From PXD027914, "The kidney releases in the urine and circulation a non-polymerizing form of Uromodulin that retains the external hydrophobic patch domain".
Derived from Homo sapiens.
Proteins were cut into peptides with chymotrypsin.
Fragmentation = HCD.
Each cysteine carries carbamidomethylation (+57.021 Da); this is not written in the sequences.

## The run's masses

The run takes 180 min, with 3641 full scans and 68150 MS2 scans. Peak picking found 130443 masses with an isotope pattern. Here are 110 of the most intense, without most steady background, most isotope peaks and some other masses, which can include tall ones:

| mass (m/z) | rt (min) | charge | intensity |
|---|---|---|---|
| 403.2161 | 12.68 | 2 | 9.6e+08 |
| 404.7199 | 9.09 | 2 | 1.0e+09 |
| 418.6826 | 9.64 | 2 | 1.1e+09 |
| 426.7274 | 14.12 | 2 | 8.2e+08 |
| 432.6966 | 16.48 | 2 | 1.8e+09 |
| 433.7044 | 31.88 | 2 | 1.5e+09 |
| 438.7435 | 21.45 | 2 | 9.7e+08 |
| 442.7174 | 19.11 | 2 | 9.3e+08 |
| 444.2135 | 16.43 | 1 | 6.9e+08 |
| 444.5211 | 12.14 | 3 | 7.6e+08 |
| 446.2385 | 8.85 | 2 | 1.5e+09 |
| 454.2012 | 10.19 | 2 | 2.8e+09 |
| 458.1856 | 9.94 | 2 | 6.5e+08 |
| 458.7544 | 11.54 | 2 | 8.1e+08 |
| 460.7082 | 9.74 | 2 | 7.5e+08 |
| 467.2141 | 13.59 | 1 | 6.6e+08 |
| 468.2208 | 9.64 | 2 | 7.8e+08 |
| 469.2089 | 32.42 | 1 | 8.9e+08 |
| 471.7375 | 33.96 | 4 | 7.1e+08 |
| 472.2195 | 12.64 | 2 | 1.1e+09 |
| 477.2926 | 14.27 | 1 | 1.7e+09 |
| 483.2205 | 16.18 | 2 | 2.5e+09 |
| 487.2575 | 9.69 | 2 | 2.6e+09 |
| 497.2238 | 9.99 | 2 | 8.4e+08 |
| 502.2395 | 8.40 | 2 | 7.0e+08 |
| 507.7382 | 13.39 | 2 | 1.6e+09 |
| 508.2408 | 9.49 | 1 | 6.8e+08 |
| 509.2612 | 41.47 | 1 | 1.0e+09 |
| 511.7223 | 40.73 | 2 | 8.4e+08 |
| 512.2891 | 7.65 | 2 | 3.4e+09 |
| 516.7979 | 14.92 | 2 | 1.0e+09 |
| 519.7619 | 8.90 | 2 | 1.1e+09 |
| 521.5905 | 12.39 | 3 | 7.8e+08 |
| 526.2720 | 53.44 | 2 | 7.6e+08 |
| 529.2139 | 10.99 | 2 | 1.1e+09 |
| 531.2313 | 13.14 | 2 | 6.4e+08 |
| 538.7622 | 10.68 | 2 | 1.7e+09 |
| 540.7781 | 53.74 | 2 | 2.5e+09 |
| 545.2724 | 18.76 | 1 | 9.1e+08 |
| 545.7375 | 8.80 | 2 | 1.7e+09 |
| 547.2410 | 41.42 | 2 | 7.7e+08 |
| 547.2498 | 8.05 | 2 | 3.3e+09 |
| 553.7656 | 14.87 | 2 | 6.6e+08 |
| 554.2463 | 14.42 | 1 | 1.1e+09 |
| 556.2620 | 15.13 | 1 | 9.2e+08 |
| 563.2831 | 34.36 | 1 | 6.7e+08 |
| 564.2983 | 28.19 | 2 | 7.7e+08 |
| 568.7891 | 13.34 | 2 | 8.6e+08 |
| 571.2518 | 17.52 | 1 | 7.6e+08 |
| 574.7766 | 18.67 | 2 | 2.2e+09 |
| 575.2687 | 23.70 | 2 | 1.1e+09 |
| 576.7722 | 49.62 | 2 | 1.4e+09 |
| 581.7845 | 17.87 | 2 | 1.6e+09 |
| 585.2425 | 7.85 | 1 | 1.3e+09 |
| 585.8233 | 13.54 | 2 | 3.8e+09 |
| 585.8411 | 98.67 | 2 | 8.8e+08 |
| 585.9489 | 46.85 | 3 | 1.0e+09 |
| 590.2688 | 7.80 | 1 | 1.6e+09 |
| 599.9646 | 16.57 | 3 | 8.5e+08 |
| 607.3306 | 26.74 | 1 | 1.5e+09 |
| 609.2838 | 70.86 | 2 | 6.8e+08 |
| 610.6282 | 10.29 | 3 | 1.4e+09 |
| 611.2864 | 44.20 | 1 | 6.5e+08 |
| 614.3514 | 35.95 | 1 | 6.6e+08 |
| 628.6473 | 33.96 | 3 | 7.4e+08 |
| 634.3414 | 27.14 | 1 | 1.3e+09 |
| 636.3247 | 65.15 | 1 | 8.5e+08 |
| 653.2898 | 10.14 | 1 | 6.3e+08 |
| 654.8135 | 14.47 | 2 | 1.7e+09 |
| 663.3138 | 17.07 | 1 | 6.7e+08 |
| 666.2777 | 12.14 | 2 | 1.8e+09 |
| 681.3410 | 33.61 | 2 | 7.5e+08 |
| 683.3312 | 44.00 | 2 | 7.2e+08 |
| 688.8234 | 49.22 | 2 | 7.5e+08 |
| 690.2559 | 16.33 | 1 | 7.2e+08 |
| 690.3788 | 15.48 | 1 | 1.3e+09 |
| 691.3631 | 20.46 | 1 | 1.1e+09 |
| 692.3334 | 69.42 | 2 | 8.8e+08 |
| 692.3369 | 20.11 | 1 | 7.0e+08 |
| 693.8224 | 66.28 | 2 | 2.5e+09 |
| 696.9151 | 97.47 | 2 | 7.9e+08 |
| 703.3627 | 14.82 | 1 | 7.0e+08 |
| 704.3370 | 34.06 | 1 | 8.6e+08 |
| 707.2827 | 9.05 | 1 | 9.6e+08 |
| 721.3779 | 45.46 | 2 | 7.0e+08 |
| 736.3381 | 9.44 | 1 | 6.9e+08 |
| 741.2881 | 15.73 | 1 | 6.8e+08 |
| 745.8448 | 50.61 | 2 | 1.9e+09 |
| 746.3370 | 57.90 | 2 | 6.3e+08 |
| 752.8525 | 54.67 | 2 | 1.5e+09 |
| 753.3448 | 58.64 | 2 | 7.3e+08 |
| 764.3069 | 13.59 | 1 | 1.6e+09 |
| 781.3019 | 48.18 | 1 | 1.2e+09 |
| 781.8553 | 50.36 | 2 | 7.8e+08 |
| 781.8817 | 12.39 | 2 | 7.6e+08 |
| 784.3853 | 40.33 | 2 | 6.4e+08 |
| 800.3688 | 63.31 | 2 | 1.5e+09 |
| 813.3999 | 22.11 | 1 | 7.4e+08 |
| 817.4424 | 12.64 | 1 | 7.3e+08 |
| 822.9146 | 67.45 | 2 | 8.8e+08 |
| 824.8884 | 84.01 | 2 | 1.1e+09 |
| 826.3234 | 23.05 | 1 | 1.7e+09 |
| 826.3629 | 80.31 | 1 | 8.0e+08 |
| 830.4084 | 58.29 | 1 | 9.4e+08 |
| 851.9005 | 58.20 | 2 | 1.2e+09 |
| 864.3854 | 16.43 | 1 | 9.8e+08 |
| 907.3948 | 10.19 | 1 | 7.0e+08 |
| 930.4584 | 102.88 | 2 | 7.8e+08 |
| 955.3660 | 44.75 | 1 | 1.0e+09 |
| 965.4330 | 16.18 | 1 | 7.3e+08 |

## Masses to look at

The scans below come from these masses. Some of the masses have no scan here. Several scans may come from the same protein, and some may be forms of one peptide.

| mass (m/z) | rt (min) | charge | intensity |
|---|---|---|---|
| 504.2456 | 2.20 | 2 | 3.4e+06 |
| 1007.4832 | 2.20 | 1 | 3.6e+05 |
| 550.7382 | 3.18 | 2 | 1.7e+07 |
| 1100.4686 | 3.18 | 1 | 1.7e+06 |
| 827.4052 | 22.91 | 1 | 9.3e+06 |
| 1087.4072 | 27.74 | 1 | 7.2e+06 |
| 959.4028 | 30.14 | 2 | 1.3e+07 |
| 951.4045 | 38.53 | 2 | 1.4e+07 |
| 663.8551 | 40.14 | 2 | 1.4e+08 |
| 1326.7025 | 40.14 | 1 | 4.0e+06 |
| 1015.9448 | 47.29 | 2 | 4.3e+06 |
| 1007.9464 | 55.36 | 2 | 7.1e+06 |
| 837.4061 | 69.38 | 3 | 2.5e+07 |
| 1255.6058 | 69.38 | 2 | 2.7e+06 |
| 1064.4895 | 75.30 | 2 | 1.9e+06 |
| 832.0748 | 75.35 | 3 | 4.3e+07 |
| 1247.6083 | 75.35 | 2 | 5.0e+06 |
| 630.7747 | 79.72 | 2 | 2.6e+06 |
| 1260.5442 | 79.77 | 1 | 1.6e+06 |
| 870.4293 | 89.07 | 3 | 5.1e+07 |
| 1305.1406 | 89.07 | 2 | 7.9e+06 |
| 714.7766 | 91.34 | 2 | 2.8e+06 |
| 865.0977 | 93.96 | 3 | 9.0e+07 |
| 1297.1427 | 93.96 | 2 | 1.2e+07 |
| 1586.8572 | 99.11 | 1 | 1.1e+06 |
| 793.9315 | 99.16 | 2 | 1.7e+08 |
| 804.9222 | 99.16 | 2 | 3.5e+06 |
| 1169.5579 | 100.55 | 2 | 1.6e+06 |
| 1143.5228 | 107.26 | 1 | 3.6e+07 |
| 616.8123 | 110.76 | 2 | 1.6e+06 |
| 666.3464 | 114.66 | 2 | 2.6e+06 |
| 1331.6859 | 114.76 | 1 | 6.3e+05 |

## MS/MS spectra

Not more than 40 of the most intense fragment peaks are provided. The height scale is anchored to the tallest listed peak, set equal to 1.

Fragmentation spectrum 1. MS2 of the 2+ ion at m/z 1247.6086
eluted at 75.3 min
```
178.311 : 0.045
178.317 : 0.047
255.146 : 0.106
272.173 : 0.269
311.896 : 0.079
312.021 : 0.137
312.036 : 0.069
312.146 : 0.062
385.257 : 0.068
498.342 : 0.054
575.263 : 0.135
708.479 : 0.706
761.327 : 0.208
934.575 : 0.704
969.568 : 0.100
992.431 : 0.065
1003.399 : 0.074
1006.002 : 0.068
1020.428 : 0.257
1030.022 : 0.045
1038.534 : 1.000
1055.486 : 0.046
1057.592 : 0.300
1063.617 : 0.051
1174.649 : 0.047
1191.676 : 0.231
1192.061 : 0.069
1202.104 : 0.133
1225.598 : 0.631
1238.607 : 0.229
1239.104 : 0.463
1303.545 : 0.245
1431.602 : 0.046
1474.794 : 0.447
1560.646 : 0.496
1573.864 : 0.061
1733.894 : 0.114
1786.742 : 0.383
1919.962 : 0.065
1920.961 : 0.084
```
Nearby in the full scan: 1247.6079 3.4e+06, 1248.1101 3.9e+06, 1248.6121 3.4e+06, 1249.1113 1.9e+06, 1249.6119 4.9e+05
Fragment annotation: 272.173 y2+ +PR | 385.257 y3+ +I | 498.342 y4+ +L | 708.479 y6+ +PI | 934.575 y8+ +PE | 1063.617 y9+ +E | 1191.676 y10+ +Q | 1474.794 y13+ +PGE | 1573.864 y14+ +V | 1733.894 y15+ +C | 1919.962 y17+ +GE | 1038.534 y18++ +R | 575.263 b5+ | 761.327 b7+ +GE | 1020.428 b9+ +CV | 1303.545 b12+ +PGE | 1431.602 b13+ +Q | 1560.646 b14+ +E | 1786.742 b16+ +PE | 1055.486 b19++ +PIL | 255.146 y2-NH3+ | 1174.649 y10-NH3+ | 1030.022 y18-NH3++ | 1003.399 b9-NH3+ | 992.431 a9+ | 1238.607 parent-H2O++ | 1239.104 parent-NH3++ | 1920.961 y17+ isotope
Suggested sequence: TMADRGECVPGEQEPEPILIPR, secure
Source protein: Protein AMBP (AMBP, P02760)

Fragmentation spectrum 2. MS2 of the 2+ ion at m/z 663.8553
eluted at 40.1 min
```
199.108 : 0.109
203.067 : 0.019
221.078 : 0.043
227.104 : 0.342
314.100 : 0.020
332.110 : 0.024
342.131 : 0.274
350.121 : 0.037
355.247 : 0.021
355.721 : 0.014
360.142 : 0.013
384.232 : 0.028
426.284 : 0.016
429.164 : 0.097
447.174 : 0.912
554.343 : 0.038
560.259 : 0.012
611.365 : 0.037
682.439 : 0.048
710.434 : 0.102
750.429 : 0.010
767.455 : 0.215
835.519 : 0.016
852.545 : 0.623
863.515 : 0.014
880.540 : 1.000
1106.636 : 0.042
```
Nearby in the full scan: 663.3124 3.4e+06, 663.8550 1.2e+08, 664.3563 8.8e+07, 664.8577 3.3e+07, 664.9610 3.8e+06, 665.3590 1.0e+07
Fragment annotation: 221.078 y2+ +DS | 350.121 y3+ +E | 447.174 y4+ +P | 560.259 y5+ +I | 355.247 b3+ +RVV | 426.284 b4+ +A | 554.343 b5+ +Q | 611.365 b6+ +G | 710.434 b7+ +V | 355.721 b7++ | 767.455 b8+ +G | 384.232 b8++ | 880.540 b9+ +I | 1106.636 b11+ +PE | 203.067 y2-H2O+ | 332.110 y3-H2O+ | 429.164 y4-H2O+ | 750.429 b8-NH3+ | 863.515 b9-NH3+ | 682.439 a7+ | 852.545 a9+ | 199.108 PE-CO internal | 227.104 PE internal | 342.131 PED internal
Suggested sequence: RVVAQGVGIPEDS, secure
Source protein: Protein AMBP (AMBP, P02760)

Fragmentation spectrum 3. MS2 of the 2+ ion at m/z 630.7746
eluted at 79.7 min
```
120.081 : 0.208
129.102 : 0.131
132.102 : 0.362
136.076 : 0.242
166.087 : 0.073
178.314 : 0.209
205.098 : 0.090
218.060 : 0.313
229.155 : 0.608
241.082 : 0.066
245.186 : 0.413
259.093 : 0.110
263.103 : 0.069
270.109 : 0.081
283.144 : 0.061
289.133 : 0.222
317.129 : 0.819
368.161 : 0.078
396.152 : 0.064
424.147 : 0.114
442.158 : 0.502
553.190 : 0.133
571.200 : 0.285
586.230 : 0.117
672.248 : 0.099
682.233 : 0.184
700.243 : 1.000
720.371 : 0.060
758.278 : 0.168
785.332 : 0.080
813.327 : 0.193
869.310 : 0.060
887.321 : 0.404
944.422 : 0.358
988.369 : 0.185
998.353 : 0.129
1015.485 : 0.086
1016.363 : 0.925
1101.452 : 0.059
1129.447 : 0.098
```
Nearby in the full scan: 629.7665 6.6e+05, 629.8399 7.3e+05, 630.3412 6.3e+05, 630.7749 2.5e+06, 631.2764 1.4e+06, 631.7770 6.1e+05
Fragment annotation: 132.102 y1+ +L | 245.186 y2+ +L | 944.422 y9+ | 218.060 b2+ +CG | 317.129 b3+ +V | 586.230 b6+ +PGD | 758.278 b8+ +GD | 887.321 b9+ +E | 1016.363 b10+ +E | 1129.447 b11+ +L | 869.310 b9-H2O+ | 998.353 b10-H2O+ | 289.133 a3+ | 988.369 a10+ | 1101.452 a11+ | 241.082 EE-H2O internal | 259.093 EE internal | 270.109 PGD internal | 442.158 PGDGD internal | 571.200 PGDGDE internal
Suggested sequence: CGVPGDGDEELL, secure
Source protein: Protein AMBP (AMBP, P02760)

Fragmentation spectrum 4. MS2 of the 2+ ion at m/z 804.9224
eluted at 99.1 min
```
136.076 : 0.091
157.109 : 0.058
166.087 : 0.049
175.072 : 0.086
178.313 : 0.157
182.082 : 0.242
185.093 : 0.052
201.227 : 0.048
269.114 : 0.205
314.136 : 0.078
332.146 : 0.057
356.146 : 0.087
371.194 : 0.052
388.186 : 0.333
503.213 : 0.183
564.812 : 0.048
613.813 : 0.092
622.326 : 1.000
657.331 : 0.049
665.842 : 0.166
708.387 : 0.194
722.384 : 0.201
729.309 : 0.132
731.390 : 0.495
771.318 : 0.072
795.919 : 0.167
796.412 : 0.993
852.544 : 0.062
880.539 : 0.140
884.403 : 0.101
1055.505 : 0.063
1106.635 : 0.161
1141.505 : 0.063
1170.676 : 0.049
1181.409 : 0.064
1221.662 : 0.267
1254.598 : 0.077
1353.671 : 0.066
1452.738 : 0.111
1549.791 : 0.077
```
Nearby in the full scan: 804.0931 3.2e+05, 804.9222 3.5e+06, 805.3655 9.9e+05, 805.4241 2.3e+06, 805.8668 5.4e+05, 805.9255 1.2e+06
Against scan 2, the neutral mass is about 282.13 Da heavier. The peaks in common include scan 2's b9+ and b11+. Moved by the same mass: that scan's y2+ to 503.213 (y4+ here), y4+ to 729.309 (y6+ here).
Fragment annotation: 166.087 y1+ +F | 503.213 y4+ +D[Cation:Na]SI | 729.309 y6+ +PE | 1055.505 y10+ | 1254.598 y12+ +AQ | 1353.671 y13+ +V | 1452.738 y14+ +V | 880.539 b9+ | 1106.635 b11+ +PE | 622.326 b12++ +D[Cation:Na] | 665.842 b13++ +S | 722.384 b14++ +I | 613.813 b12-NH3++ | 657.331 b13-NH3++ | 852.544 a9+ | 795.919 parent-H2O++ | 796.412 parent-NH3++
Suggested sequence: RVVAQGVGIPEDSIF + a sodium ion in place of a proton (+21.982 Da) (site open), probable
Source protein: Protein AMBP (AMBP, P02760)

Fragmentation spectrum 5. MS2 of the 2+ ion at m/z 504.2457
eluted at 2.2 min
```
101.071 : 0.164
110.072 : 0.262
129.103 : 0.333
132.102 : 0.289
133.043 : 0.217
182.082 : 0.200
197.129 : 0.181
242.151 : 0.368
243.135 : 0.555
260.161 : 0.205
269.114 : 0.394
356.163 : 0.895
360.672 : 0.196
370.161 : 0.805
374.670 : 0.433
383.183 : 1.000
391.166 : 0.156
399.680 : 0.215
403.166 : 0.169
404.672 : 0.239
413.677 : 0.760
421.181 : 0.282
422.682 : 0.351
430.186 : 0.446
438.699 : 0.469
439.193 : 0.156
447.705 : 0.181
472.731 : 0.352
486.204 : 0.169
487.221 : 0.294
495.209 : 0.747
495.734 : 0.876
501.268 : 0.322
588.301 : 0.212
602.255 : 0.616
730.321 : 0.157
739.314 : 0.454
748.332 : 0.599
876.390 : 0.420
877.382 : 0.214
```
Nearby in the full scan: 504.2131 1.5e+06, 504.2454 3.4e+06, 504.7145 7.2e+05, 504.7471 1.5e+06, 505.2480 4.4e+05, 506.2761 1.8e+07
Fragment annotation: 132.102 y1+ +L | 260.161 y2+ +Q | 501.268 b4+ | 588.301 b5+ +S | 748.332 b6+ +C | 374.670 b6++ | 876.390 b7+ +Q | 438.699 b7++ | 242.151 y2-H2O+ | 243.135 y2-NH3+ | 403.166 y3-NH3+ | 730.321 b6-H2O+ | 430.186 b7-NH3++ | 495.734 parent-NH3++ | 101.071 imm. Q | 133.043 imm. C(cam)
Suggested sequence: KKEDSCQL, secure
Source protein: Protein AMBP (AMBP, P02760)

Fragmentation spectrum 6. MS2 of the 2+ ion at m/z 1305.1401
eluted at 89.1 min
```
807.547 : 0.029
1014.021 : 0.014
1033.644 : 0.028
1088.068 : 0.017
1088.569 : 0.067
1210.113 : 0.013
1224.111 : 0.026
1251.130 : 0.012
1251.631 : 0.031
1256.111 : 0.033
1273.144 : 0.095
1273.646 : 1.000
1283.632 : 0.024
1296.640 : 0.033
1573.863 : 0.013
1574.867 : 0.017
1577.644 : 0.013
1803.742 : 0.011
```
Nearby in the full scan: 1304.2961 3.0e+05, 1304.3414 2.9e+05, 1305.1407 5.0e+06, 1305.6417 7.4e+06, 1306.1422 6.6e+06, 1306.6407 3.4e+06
Fragment annotation: 807.547 y7+ | 1033.644 y9+ +PE | 1573.863 y14+ | 1088.068 y19++ | 1273.144 parent-CH4SO++ | 1296.640 parent-NH3++ | 1574.867 y14+ isotope
Suggested sequence: TM[Oxidation]ADRGECVPGEQEPEPILIPRV, uncertain
Source protein: Protein AMBP (AMBP, P02760), if the peptide is right

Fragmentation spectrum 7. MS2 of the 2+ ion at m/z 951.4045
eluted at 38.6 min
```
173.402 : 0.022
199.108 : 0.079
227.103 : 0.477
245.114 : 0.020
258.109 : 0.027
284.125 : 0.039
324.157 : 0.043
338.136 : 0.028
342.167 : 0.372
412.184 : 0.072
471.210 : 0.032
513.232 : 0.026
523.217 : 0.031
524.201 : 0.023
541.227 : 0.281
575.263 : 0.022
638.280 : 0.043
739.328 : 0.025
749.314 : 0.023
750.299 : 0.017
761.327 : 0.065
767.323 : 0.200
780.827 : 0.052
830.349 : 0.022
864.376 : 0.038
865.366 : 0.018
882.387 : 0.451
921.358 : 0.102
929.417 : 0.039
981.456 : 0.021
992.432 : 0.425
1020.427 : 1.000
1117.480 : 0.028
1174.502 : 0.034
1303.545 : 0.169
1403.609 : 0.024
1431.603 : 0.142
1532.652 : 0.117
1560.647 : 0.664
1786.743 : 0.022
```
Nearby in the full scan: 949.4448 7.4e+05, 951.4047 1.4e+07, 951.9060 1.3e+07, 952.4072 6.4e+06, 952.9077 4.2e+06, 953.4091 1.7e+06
Compared with scan 1, the neutral mass is about 592.41 Da lighter. Recurring here: that scan's b5+, b7+, b9+, b12+, b13+, b14+ and b16+. Moved by the same mass: scan 1's y8+ to 342.167 (y3+ here), y9+ to 471.210 (y4+ here), y13+ to 882.387 (y8+ here), y14+ to 981.456 (y9+ here).
Fragment annotation: 245.114 y2+ +EP | 342.167 y3+ +P | 471.210 y4+ +E | 882.387 y8+ | 981.456 y9+ +V | 575.263 b5+ | 761.327 b7+ +GE | 921.358 b8+ +C | 1020.427 b9+ +V | 1117.480 b10+ +P | 1174.502 b11+ +G | 1303.545 b12+ +E | 1431.603 b13+ +Q | 1560.647 b14+ +E | 780.827 b14++ | 1786.743 b16+ +PE | 227.103 y2-H2O+ | 324.157 y3-H2O+ | 767.323 y7-H2O+ | 864.376 y8-H2O+ | 865.366 y8-NH3+ | 992.432 a9+ | 1403.609 a13+ | 1532.652 a14+ | 258.109 EQ internal | 284.125 PGE internal | 412.184 PGEQ internal | 541.227 PGEQE internal | 638.280 PGEQEP internal
Suggested sequence: TMADRGECVPGEQEPEP, secure
Source protein: Protein AMBP (AMBP, P02760)

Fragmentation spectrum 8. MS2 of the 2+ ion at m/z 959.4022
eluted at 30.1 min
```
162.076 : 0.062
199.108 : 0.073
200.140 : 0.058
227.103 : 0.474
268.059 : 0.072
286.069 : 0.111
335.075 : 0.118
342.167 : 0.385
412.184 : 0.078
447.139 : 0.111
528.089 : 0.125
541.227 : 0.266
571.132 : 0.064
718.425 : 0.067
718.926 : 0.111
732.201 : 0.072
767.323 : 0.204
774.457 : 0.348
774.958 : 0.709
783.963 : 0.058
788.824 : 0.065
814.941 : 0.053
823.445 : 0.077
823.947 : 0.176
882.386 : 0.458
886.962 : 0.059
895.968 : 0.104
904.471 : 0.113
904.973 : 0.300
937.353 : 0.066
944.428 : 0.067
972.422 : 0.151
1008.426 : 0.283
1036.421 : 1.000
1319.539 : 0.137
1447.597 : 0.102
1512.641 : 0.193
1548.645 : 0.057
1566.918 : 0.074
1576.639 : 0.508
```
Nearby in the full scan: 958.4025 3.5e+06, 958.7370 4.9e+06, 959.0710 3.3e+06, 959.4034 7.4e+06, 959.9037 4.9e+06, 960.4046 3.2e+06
Relative to scan 7, the neutral mass is about 16.00 Da heavier. Recurring here: that scan's y3+ and y8+. Shifted by that mass: that scan's b8+ to 937.353, b9+ to 1036.421, b12+ to 1319.539, b13+ to 1447.597, b14+ to 1576.639.
Fragment annotation: 342.167 y3+ +PEP | 882.386 y8+ | 937.353 b8+ | 1036.421 b9+ +V | 1319.539 b12+ +PGE | 1447.597 b13+ +Q | 1576.639 b14+ +E | 788.824 b14++ | 227.103 y2-H2O+ | 767.323 y7-H2O+ | 972.422 b9-CH4SO+ | 1512.641 b14-CH4SO+ | 1008.426 a9+ | 1548.645 a14+ | 412.184 PGEQ internal | 541.227 PGEQE internal
Suggested sequence: TM[Oxidation]ADRGECVPGEQEPEP, probable
Source protein: Protein AMBP (AMBP, P02760)

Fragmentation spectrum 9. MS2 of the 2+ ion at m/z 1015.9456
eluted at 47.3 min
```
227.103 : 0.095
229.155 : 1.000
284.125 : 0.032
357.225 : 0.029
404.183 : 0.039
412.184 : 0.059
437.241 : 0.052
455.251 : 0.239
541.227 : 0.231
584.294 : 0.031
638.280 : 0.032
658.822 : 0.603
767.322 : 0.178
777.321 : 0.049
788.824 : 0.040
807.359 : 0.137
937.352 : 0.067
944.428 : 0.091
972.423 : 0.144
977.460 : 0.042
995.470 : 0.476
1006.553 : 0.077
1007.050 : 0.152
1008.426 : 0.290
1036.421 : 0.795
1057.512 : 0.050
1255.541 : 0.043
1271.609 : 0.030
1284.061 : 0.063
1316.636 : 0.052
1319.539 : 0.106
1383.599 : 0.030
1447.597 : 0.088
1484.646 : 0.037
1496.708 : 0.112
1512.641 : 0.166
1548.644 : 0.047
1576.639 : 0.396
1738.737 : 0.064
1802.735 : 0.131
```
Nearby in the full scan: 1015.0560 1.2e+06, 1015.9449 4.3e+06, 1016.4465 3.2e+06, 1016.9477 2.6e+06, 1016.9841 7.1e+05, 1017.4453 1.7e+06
Relative to scan 8, this peptide measures about 113.09 Da heavier. The peaks in common include that scan's b8+, b9+, b12+, b13+, b14+ and b14++. Shifted by that mass: scan 8's y3+ to 455.251 (y4+ here), y8+ to 995.470 (y9+ here).
Fragment annotation: 229.155 y2+ +PI | 455.251 y4+ +PE | 584.294 y5+ +E | 995.470 y9+ | 777.321 b7+ | 937.352 b8+ +C | 1036.421 b9+ +V | 1319.539 b12+ +PGE | 1447.597 b13+ +Q | 1576.639 b14+ +E | 788.824 b14++ | 1802.735 b16+ +PE | 437.241 y4-H2O+ | 977.460 y9-H2O+ | 972.423 b9-CH4SO+ | 1255.541 b12-CH4SO+ | 1383.599 b13-CH4SO+ | 1512.641 b14-CH4SO+ | 1738.737 b16-CH4SO+ | 1008.426 a9+ | 1548.644 a14+ | 227.103 EP internal | 284.125 PGE internal | 412.184 PGEQ internal | 541.227 PGEQE internal | 638.280 PGEQEP internal
Suggested sequence: TM[Oxidation]ADRGECVPGEQEPEPI, probable
Source protein: Protein AMBP (AMBP, P02760)

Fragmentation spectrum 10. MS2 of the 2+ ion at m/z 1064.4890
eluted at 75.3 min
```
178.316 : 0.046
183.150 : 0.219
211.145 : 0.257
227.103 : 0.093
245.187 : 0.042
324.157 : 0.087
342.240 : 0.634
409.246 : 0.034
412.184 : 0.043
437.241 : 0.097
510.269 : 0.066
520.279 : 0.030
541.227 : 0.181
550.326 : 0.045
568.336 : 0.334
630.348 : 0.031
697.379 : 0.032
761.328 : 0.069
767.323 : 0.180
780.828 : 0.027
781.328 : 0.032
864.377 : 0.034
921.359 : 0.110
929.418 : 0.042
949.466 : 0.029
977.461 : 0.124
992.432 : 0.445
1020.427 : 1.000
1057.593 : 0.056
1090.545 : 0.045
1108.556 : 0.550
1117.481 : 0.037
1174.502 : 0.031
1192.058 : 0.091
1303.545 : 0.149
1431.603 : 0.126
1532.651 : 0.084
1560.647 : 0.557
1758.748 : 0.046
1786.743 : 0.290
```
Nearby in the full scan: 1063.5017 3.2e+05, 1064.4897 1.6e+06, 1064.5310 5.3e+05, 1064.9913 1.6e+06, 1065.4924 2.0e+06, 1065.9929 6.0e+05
Relative to scan 7, this peptide measures about 226.17 Da heavier. Shared peaks include scan 7's b9+, b10+, b11+, b12+, b13+, b14+, b14++ and b16+. Shifted by that mass: scan 7's y3+ to 568.336 (y5+ here), y4+ to 697.379 (y6+ here), y8+ to 1108.556 (y10+ here).
Fragment annotation: 245.187 y2+ +IL | 342.240 y3+ +P | 568.336 y5+ +PE | 697.379 y6+ +E | 1108.556 y10+ | 761.328 b7+ | 921.359 b8+ +C | 1020.427 b9+ +V | 1117.481 b10+ +P | 1174.502 b11+ +G | 1303.545 b12+ +E | 1431.603 b13+ +Q | 1560.647 b14+ +E | 780.828 b14++ | 1786.743 b16+ +PE | 550.326 y5-H2O+ | 1090.545 y10-H2O+ | 992.432 a9+ | 1532.651 a14+ | 1758.748 a16+ | 183.150 PI-CO internal | 211.145 PI internal | 227.103 EP internal | 324.157 PEP internal | 412.184 PGEQ internal | 437.241 PEPI internal | 541.227 PGEQE internal | 781.328 b14++ isotope
Suggested sequence: TMADRGECVPGEQEPEPIL, secure
Source protein: Protein AMBP (AMBP, P02760)

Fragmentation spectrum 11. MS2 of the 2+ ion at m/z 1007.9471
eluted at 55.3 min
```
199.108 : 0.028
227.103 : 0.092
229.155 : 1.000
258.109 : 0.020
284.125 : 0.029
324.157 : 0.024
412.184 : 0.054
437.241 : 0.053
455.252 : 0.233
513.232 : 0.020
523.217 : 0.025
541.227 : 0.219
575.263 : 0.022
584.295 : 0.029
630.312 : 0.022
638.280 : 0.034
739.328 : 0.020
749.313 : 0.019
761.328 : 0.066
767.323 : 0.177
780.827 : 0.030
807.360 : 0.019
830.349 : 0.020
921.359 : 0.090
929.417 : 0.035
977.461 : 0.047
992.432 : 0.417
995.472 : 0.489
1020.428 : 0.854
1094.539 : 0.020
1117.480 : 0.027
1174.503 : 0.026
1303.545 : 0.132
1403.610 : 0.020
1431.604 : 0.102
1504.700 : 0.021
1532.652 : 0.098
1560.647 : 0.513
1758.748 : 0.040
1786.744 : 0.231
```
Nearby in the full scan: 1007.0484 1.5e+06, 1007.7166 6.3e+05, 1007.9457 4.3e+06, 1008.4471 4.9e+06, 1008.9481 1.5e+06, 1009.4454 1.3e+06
Against scan 9, the neutral mass is about 16.00 Da lighter. The peaks in common include scan 9's y2+, y4+, y5+ and y9+. Shifted by that mass: scan 9's b7+ to 761.328, b8+ to 921.359, b9+ to 1020.428, b12+ to 1303.545, b13+ to 1431.604.
Fragment annotation: 229.155 y2+ +PI | 455.252 y4+ +PE | 584.295 y5+ +E | 995.472 y9+ | 1094.539 y10+ +V | 575.263 b5+ | 761.328 b7+ +GE | 921.359 b8+ +C | 1020.428 b9+ +V | 1117.480 b10+ +P | 1174.503 b11+ +G | 1303.545 b12+ +E | 1431.604 b13+ +Q | 1560.647 b14+ +E | 780.827 b14++ | 1786.744 b16+ +PE | 437.241 y4-H2O+ | 977.461 y9-H2O+ | 992.432 a9+ | 1403.610 a13+ | 1532.652 a14+ | 1758.748 a16+ | 199.108 EP-CO internal | 227.103 EP internal | 258.109 EQ internal | 284.125 PGE internal | 324.157 PEP internal | 412.184 PGEQ internal | 541.227 PGEQE internal | 638.280 PGEQEP internal
Suggested sequence: TMADRGECVPGEQEPEPI, secure
Source protein: Protein AMBP (AMBP, P02760)

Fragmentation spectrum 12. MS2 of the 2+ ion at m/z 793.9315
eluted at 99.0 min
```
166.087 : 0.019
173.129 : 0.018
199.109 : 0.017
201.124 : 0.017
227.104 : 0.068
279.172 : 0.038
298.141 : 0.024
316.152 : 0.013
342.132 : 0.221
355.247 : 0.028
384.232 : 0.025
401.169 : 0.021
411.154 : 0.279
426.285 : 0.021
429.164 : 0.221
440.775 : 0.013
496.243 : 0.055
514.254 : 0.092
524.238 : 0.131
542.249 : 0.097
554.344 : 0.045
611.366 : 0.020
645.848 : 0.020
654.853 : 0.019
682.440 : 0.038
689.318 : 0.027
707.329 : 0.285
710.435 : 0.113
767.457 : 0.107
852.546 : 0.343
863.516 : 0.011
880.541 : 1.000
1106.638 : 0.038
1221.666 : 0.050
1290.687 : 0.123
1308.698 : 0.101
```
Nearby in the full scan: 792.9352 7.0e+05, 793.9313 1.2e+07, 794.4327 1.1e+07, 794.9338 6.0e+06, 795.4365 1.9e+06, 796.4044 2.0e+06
Compared with scan 4, this peptide measures about 21.98 Da lighter. Recurring here: scan 4's b9+, b11+ and y1+. Shifted by that mass, divided by the ion's charge: scan 4's b13++ to 654.853, y6+ to 707.329.
Fragment annotation: 166.087 y1+ +F | 279.172 y2+ +I | 707.329 y6+ | 355.247 b3+ +RVV | 426.285 b4+ +A | 554.344 b5+ +Q | 611.366 b6+ +G | 710.435 b7+ +V | 767.457 b8+ +G | 384.232 b8++ | 880.541 b9+ +I | 440.775 b9++ | 1106.638 b11+ +PE | 1221.666 b12+ +D | 1308.698 b13+ +S | 654.853 b13++ | 689.318 y6-H2O+ | 863.516 b9-NH3+ | 1290.687 b13-H2O+ | 645.848 b13-H2O++ | 682.440 a7+ | 852.546 a9+ | 173.129 SI-CO internal | 199.109 PE-CO internal | 201.124 SI internal | 227.104 PE internal | 298.141 DSI-H2O internal | 316.152 DSI internal | 342.132 PED internal | 429.164 PEDS internal | 542.249 PEDSI internal
Suggested sequence: RVVAQGVGIPEDSIF, secure
Source protein: Protein AMBP (AMBP, P02760)

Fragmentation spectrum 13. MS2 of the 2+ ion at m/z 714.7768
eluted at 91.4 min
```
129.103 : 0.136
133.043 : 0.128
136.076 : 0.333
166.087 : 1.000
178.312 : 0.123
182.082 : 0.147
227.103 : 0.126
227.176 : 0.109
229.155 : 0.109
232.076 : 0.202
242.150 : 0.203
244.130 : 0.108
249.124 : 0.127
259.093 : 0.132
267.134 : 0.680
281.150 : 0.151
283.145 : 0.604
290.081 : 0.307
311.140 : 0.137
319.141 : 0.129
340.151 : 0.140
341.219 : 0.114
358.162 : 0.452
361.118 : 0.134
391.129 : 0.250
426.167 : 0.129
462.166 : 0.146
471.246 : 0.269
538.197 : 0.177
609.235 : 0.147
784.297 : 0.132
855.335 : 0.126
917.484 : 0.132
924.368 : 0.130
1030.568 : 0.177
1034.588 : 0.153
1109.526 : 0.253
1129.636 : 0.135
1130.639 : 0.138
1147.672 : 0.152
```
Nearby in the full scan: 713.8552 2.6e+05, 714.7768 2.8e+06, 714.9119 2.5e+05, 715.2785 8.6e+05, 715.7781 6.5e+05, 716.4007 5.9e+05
Fragment annotation: 166.087 y1+ +F | 267.134 y2+ +T | 311.140 b2+ +FY | 426.167 b3+ +N[Deamidated] | 249.124 y2-H2O+ | 538.197 y4-H2O+ | 609.235 y5-H2O+ | 784.297 b7-H2O+ | 855.335 b8-H2O+ | 283.145 a2+ | 232.076 AC internal | 290.081 CE internal | 361.118 ACE internal | 391.129 CET internal | 462.166 ACET internal | 133.043 imm. C(cam) | 136.076 imm. Y
Suggested sequence: FYN[Deamidated]GTSMACETF, probable
Source protein: Protein AMBP (AMBP, P02760)

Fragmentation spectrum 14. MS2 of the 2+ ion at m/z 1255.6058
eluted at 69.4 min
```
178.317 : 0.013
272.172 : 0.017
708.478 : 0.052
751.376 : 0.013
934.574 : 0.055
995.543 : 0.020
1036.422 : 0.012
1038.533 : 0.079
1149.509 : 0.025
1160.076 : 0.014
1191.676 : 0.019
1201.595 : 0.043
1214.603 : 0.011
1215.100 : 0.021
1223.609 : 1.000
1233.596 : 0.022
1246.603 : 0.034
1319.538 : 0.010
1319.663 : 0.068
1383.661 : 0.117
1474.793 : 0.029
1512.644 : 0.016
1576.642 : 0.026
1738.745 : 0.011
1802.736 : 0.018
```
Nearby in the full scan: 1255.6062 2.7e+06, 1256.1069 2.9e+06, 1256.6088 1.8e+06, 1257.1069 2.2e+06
Compared with scan 1, this peptide measures about 15.99 Da heavier. The peaks in common include scan 1's y2+, y6+, y8+, y10+, y13+ and y18++. Moved by the same mass: that scan's b9+ to 1036.422, b12+ to 1319.538, b14+ to 1576.642, b16+ to 1802.736.
Fragment annotation: 272.172 y2+ +PR | 708.478 y6+ | 934.574 y8+ +PE | 1191.676 y10+ +QE | 1474.793 y13+ +PGE | 1038.533 y18++ | 1036.422 b9+ | 1319.538 b12+ +PGE | 1576.642 b14+ +QE | 1802.736 b16+ +PE | 1512.644 b14-CH4SO+ | 1738.745 b16-CH4SO+ | 1223.609 parent-CH4SO++ | 1246.603 parent-H2O++
Suggested sequence: TM[Oxidation]ADRGECVPGEQEPEPILIPR, probable
Source protein: Protein AMBP (AMBP, P02760)

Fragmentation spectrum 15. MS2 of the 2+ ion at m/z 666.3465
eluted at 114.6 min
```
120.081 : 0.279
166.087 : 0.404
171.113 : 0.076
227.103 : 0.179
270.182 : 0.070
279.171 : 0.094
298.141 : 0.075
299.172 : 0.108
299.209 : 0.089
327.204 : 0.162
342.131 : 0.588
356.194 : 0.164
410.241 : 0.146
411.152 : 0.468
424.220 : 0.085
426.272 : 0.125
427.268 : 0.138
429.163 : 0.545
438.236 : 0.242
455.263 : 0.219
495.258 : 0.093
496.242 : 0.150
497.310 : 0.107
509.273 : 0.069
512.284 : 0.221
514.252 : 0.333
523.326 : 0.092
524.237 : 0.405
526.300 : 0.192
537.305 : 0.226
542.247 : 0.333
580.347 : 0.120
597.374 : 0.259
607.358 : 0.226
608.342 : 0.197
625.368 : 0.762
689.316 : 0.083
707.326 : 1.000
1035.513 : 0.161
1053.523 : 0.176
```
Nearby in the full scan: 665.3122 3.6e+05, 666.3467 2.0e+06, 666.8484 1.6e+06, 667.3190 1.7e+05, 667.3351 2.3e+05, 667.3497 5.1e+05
Compared with scan 12, this peptide measures about 255.17 Da lighter. Recurring here: scan 12's y1+, y2+ and y6+. Moved by the same mass: that scan's b4+ to 171.113 (b2+ here), b5+ to 299.172 (b3+ here), b6+ to 356.194 (b4+ here), b7+ to 455.263 (b5+ here), b8+ to 512.284 (b6+ here).
Fragment annotation: 166.087 y1+ +F | 279.171 y2+ +I | 707.326 y6+ | 171.113 b2+ +VA | 299.172 b3+ +Q | 356.194 b4+ +G | 455.263 b5+ +V | 512.284 b6+ +G | 625.368 b7+ +I | 1053.523 b11+ | 689.316 y6-H2O+ | 438.236 b5-NH3+ | 495.258 b6-NH3+ | 607.358 b7-H2O+ | 608.342 b7-NH3+ | 1035.513 b11-H2O+ | 427.268 a5+ | 597.374 a7+ | 227.103 PE internal | 270.182 VGI internal | 327.204 GVGI internal | 342.131 PED internal | 429.163 PEDS internal | 542.247 PEDSI internal | 120.081 imm. F
Suggested sequence: VAQGVGIPEDSIF, secure
Source protein: Protein AMBP (AMBP, P02760)

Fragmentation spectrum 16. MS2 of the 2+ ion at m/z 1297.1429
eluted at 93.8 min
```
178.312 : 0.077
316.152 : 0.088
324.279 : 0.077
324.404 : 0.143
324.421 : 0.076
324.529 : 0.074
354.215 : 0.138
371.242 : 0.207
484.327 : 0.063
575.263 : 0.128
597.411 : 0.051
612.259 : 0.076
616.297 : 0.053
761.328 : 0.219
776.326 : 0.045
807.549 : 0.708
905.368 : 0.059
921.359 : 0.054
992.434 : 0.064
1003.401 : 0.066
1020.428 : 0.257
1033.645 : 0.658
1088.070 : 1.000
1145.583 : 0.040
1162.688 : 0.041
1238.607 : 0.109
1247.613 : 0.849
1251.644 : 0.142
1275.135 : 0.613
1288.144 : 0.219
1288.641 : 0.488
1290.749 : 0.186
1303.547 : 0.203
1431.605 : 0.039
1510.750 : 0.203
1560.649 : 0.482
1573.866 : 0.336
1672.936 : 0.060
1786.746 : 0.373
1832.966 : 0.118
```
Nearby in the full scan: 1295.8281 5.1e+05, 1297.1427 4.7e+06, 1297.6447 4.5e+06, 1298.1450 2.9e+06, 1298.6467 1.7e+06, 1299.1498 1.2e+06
Against scan 1, this peptide measures about 99.07 Da heavier. The peaks in common include that scan's b5+, b7+, b9+, b12+, b13+, b14+ and b16+. Shifted by that mass: scan 1's y2+ to 371.242 (y3+ here), y3+ to 484.327 (y4+ here), y4+ to 597.411 (y5+ here), y6+ to 807.549 (y7+ here), y8+ to 1033.645 (y9+ here).
Fragment annotation: 371.242 y3+ +PRV | 484.327 y4+ +I | 597.411 y5+ +L | 807.549 y7+ +PI | 1033.645 y9+ +PE | 1162.688 y10+ +E | 1290.749 y11+ +Q | 1573.866 y14+ +PGE | 1672.936 y15+ +V | 1832.966 y16+ +C | 1088.070 y19++ +RGE | 1145.583 y20++ +D | 575.263 b5+ | 761.328 b7+ +GE | 921.359 b8+ +C | 1020.428 b9+ +V | 1303.547 b12+ +PGE | 1431.605 b13+ +Q | 1560.649 b14+ +E | 1786.746 b16+ +PE | 1238.607 b22++ | 354.215 y3-NH3+ | 1003.401 b9-NH3+ | 992.434 a9+ | 1288.144 parent-H2O++ | 1288.641 parent-NH3++
Suggested sequence: TMADRGECVPGEQEPEPILIPRV, secure
Source protein: Protein AMBP (AMBP, P02760)

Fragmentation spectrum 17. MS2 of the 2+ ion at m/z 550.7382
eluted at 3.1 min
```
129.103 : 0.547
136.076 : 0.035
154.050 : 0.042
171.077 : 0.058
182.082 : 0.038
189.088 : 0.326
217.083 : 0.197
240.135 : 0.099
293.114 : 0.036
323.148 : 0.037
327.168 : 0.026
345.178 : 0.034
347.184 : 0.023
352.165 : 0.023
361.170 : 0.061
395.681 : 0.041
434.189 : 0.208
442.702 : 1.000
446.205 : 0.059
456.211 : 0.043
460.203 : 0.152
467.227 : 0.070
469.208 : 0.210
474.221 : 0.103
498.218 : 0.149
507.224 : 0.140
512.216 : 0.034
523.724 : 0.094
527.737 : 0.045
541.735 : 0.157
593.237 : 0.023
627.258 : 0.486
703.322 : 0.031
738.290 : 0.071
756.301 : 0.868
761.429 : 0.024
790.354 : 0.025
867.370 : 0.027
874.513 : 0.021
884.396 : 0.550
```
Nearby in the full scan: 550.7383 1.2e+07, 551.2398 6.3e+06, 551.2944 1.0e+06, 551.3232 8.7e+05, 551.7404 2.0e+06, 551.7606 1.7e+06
Fragment annotation: 182.082 y1+ +Y | 467.227 y3+ +RE | 627.258 y4+ +C | 756.301 y5+ +E | 884.396 y6+ +K | 442.702 y6++ | 507.224 y7++ +E | 217.083 b2+ +SE | 345.178 b3+ +K | 474.221 b4+ +E | 790.354 b6+ +CR | 395.681 b6++ | 460.203 b7++ +E | 293.114 y2-H2O+ | 738.290 y5-H2O+ | 867.370 y6-NH3+ | 434.189 y6-NH3++ | 498.218 y7-H2O++ | 327.168 b3-H2O+ | 456.211 b4-H2O+ | 189.088 a2+ | 541.735 parent-H2O++ | 136.076 imm. Y
Suggested sequence: SEKECREY, secure
Source protein: Protein AMBP (AMBP, P02760)

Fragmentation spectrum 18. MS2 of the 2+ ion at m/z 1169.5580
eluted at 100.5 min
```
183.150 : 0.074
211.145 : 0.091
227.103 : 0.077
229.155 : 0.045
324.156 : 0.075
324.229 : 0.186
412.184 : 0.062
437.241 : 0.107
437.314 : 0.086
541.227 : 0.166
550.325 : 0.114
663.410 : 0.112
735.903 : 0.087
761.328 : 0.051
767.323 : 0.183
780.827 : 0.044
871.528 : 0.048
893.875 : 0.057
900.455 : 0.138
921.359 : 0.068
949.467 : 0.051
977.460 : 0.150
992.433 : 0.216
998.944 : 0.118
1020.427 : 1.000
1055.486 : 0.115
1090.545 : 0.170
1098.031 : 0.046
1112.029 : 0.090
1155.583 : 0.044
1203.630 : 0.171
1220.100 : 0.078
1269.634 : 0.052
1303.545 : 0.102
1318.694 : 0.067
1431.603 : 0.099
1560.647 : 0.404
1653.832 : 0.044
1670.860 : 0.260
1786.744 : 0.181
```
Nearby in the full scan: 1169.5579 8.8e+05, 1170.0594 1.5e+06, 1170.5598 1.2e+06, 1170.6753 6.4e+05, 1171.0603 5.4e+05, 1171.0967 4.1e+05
Against scan 1, the neutral mass is about 156.10 Da lighter. Shared peaks include that scan's b7+, b9+, b12+, b13+, b14+, b16+ and b19++. Moved by the same mass: that scan's y3+ to 229.155 (y2+ here), y13+ to 1318.694 (y12+ here).
Fragment annotation: 229.155 y2+ +IP | 1318.694 y12+ | 761.328 b7+ | 921.359 b8+ +C | 1020.427 b9+ +V | 1303.545 b12+ +PGE | 1431.603 b13+ +Q | 1560.647 b14+ +E | 780.827 b14++ | 1786.744 b16+ +PE | 893.875 b16++ | 998.944 b18++ +PI | 1055.486 b19++ +L | 1112.029 b20++ +I | 211.145 y2-H2O+ | 324.229 y3-H2O+ | 437.314 y4-H2O+ | 663.410 y6-H2O+ | 1203.630 y11-H2O+ | 992.433 a9+ | 227.103 EP internal | 324.156 PEP internal | 412.184 PGEQ internal | 437.241 PEPI internal | 541.227 PGEQE internal | 550.325 PEPIL internal
Suggested sequence: TMADRGECVPGEQEPEPILIP, secure
Source protein: Protein AMBP (AMBP, P02760)

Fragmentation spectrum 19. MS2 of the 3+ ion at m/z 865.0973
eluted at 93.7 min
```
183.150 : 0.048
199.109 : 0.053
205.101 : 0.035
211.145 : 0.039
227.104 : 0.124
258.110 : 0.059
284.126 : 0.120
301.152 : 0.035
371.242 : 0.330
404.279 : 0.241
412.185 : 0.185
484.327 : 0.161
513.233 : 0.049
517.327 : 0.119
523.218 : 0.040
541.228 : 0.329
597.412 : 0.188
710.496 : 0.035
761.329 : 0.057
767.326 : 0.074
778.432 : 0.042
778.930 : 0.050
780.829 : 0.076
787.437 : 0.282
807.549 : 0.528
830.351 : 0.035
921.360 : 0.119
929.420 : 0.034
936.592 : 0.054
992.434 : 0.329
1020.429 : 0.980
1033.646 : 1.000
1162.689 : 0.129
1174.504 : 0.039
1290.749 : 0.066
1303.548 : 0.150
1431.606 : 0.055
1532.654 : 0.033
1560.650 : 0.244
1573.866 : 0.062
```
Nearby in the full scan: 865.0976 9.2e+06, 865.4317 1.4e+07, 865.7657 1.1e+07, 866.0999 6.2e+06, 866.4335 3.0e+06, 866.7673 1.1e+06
The same neutral mass as scan 16, in a different charge state and at about the same time. Shared peaks include that scan's y3+, y4+, y5+, y7+, y9+, y10+, y11+ and y14+.
Fragment annotation: 371.242 y3+ +PRV | 484.327 y4+ +I | 597.412 y5+ +L | 710.496 y6+ +I | 807.549 y7+ +P | 404.279 y7++ | 936.592 y8+ +E | 1033.646 y9+ +P | 517.327 y9++ | 1162.689 y10+ +E | 1290.749 y11+ +Q | 1573.866 y14+ +PGE | 787.437 y14++ | 761.329 b7+ | 921.360 b8+ +C | 1020.429 b9+ +V | 1174.504 b11+ +PG | 1303.548 b12+ +E | 1431.606 b13+ +Q | 1560.650 b14+ +E | 780.829 b14++ | 778.432 y14-H2O++ | 778.930 y14-NH3++ | 205.101 a2+ | 992.434 a9+ | 1532.654 a14+ | 183.150 PI-CO internal | 199.109 EP-CO internal | 211.145 PI internal | 227.104 EP internal | 258.110 EQ internal | 284.126 PGE internal | 412.185 PGEQ internal | 541.228 PGEQE internal
Suggested sequence: TMADRGECVPGEQEPEPILIPRV, secure
Source protein: Protein AMBP (AMBP, P02760)

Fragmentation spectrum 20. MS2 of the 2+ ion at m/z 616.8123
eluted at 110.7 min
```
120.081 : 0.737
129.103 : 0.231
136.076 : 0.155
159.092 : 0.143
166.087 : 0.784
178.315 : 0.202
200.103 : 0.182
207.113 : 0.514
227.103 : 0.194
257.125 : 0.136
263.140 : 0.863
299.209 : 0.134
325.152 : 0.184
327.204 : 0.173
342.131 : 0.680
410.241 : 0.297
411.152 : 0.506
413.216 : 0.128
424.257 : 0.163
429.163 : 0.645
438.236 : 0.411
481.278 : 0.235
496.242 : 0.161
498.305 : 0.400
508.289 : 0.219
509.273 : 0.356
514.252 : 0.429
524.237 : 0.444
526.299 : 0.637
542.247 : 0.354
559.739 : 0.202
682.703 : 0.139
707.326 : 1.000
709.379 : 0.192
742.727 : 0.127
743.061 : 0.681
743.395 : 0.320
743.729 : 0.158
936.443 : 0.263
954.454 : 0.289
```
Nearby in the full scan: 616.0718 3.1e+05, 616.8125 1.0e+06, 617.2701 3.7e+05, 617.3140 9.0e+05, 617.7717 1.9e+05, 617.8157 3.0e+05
Against scan 15, the neutral mass is about 99.07 Da lighter. Recurring here: scan 15's y1+ and y6+. Shifted by that mass: that scan's b3+ to 200.103 (b2+ here), b4+ to 257.125 (b3+ here), b6+ to 413.216 (b5+ here), b7+ to 526.299 (b6+ here), b11+ to 954.454 (b10+ here).
Fragment annotation: 166.087 y1+ +F | 707.326 y6+ | 200.103 b2+ +AQ | 257.125 b3+ +G | 413.216 b5+ +VG | 526.299 b6+ +I | 954.454 b10+ | 508.289 b6-H2O+ | 509.273 b6-NH3+ | 936.443 b10-H2O+ | 498.305 a6+ | 327.204 GVGI internal | 342.131 PED internal | 429.163 PEDS internal | 542.247 PEDSI internal | 120.081 imm. F
Suggested sequence: AQGVGIPEDSIF, secure
Source protein: Protein AMBP (AMBP, P02760)

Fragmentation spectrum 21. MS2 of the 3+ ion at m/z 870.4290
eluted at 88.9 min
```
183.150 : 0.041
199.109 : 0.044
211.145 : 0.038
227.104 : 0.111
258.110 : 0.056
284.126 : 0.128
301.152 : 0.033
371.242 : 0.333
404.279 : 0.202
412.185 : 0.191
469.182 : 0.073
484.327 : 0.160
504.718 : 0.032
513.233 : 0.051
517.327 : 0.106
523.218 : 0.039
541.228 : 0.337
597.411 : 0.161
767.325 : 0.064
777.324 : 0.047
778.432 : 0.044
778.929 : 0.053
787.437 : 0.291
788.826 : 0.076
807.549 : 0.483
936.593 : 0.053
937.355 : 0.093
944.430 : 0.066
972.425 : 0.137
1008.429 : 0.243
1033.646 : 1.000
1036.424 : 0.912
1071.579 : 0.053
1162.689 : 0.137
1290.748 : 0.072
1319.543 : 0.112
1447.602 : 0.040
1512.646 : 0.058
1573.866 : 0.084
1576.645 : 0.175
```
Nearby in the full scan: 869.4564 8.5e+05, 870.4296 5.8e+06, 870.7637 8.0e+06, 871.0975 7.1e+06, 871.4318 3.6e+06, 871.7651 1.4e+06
Relative to scan 16, the neutral mass is about 15.99 Da heavier. Shared peaks include that scan's y3+, y4+, y5+, y7+, y9+, y10+, y11+ and y14+. Shifted by that mass: scan 16's b7+ to 777.324, b8+ to 937.355, b9+ to 1036.424, b12+ to 1319.543, b13+ to 1447.602.
Fragment annotation: 371.242 y3+ +PRV | 484.327 y4+ +I | 597.411 y5+ +L | 807.549 y7+ +PI | 404.279 y7++ | 936.593 y8+ +E | 1033.646 y9+ +P | 517.327 y9++ | 1162.689 y10+ +E | 1290.748 y11+ +Q | 1573.866 y14+ +PGE | 787.437 y14++ | 777.324 b7+ | 937.355 b8+ +C | 469.182 b8++ | 1036.424 b9+ +V | 1319.543 b12+ +PGE | 1447.602 b13+ +Q | 1576.645 b14+ +E | 788.826 b14++ | 778.432 y14-H2O++ | 778.929 y14-NH3++ | 972.425 b9-CH4SO+ | 1512.646 b14-CH4SO+ | 1008.429 a9+ | 183.150 PI-CO internal | 199.109 EP-CO internal | 211.145 PI internal | 227.104 EP internal | 258.110 EQ internal | 284.126 PGE internal | 412.185 PGEQ internal | 541.228 PGEQE internal
Suggested sequence: TM[Oxidation]ADRGECVPGEQEPEPILIPRV, secure
Source protein: Protein AMBP (AMBP, P02760)

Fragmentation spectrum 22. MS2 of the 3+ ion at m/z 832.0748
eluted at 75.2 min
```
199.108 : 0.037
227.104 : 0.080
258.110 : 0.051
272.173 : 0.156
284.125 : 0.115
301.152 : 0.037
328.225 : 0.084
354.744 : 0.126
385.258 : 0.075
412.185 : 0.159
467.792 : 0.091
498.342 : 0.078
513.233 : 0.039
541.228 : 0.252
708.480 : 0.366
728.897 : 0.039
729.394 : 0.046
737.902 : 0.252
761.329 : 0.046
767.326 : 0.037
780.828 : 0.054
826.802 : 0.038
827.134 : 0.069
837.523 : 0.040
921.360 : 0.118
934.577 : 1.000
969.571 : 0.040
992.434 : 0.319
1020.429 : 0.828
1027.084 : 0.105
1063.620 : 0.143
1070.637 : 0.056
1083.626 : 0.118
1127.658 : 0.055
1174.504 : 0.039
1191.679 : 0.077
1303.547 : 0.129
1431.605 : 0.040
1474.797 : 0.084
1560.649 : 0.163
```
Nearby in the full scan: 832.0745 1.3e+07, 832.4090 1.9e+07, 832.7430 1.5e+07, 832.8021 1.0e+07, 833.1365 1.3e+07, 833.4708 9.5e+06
Same neutral mass as scan 1, in a different charge state and at about the same time. Recurring here: scan 1's y2+, y3+, y4+, y6+, y8+, y9+, y10+ and y13+.
Fragment annotation: 272.173 y2+ +PR | 385.258 y3+ +I | 498.342 y4+ +L | 708.480 y6+ +PI | 354.744 y6++ | 837.523 y7+ +E | 934.577 y8+ +P | 467.792 y8++ | 1063.620 y9+ +E | 1191.679 y10+ +Q | 1474.797 y13+ +PGE | 737.902 y13++ | 761.329 b7+ | 921.360 b8+ +C | 1020.429 b9+ +V | 1174.504 b11+ +PG | 1303.547 b12+ +E | 1431.605 b13+ +Q | 1560.649 b14+ +E | 780.828 b14++ | 728.897 y13-H2O++ | 729.394 y13-NH3++ | 992.434 a9+ | 199.108 EP-CO internal | 227.104 EP internal | 258.110 EQ internal | 284.125 PGE internal | 412.185 PGEQ internal | 541.228 PGEQE internal
Suggested sequence: TMADRGECVPGEQEPEPILIPR, secure
Source protein: Protein AMBP (AMBP, P02760)

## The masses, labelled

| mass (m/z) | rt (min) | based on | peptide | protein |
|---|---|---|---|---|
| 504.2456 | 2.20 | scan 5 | KKEDSCQL | AMBP |
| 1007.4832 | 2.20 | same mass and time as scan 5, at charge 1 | KKEDSCQL | AMBP |
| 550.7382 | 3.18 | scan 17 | SEKECREY | AMBP |
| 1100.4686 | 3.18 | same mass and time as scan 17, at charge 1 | SEKECREY | AMBP |
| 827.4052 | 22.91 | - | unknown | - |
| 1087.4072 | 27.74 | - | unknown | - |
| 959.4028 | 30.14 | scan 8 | TM[Oxidation]ADRGECVPGEQEPEP | AMBP |
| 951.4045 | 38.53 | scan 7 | TMADRGECVPGEQEPEP | AMBP |
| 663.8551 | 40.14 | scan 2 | RVVAQGVGIPEDS | AMBP |
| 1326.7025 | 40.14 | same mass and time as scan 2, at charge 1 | RVVAQGVGIPEDS | AMBP |
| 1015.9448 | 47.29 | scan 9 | TM[Oxidation]ADRGECVPGEQEPEPI | AMBP |
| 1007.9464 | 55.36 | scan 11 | TMADRGECVPGEQEPEPI | AMBP |
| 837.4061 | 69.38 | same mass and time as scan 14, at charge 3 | TM[Oxidation]ADRGECVPGEQEPEPILIPR | AMBP |
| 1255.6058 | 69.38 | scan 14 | TM[Oxidation]ADRGECVPGEQEPEPILIPR | AMBP |
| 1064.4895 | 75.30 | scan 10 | TMADRGECVPGEQEPEPIL | AMBP |
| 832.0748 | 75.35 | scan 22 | TMADRGECVPGEQEPEPILIPR | AMBP |
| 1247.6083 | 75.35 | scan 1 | TMADRGECVPGEQEPEPILIPR | AMBP |
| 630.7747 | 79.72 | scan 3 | CGVPGDGDEELL | AMBP |
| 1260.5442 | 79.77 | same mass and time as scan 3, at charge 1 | CGVPGDGDEELL | AMBP |
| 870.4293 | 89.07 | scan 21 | TM[Oxidation]ADRGECVPGEQEPEPILIPRV | AMBP |
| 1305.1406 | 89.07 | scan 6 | TM[Oxidation]ADRGECVPGEQEPEPILIPRV (uncertain) | AMBP, if the peptide is right |
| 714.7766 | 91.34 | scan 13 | FYN[Deamidated]GTSMACETF | AMBP |
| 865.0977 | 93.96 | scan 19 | TMADRGECVPGEQEPEPILIPRV | AMBP |
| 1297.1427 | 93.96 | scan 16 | TMADRGECVPGEQEPEPILIPRV | AMBP |
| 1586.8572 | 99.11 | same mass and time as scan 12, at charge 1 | RVVAQGVGIPEDSIF | AMBP |
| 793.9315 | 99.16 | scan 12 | RVVAQGVGIPEDSIF | AMBP |
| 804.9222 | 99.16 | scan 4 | RVVAQGVGIPEDSIF and a sodium ion in place of a proton (+21.982 Da), position not fixed by the fragments | AMBP |
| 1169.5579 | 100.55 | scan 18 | TMADRGECVPGEQEPEPILIP | AMBP |
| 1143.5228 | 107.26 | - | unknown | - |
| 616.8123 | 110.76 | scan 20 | AQGVGIPEDSIF | AMBP |
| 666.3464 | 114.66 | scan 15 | VAQGVGIPEDSIF | AMBP |
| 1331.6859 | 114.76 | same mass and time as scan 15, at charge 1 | VAQGVGIPEDSIF | AMBP |

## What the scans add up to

- Scans 1, 2, 3, 4, 5, 7, 8, 9, 10, 11, 12, 13, 14, 15, 16, 17, 18, 19, 20, 21 and 22: 14 peptides of Protein AMBP (AMBP, P02760). These scans cover residues 166-203, 226-233, 248-259 and 329-348 of its 352 residues. Scan 6 may belong here too.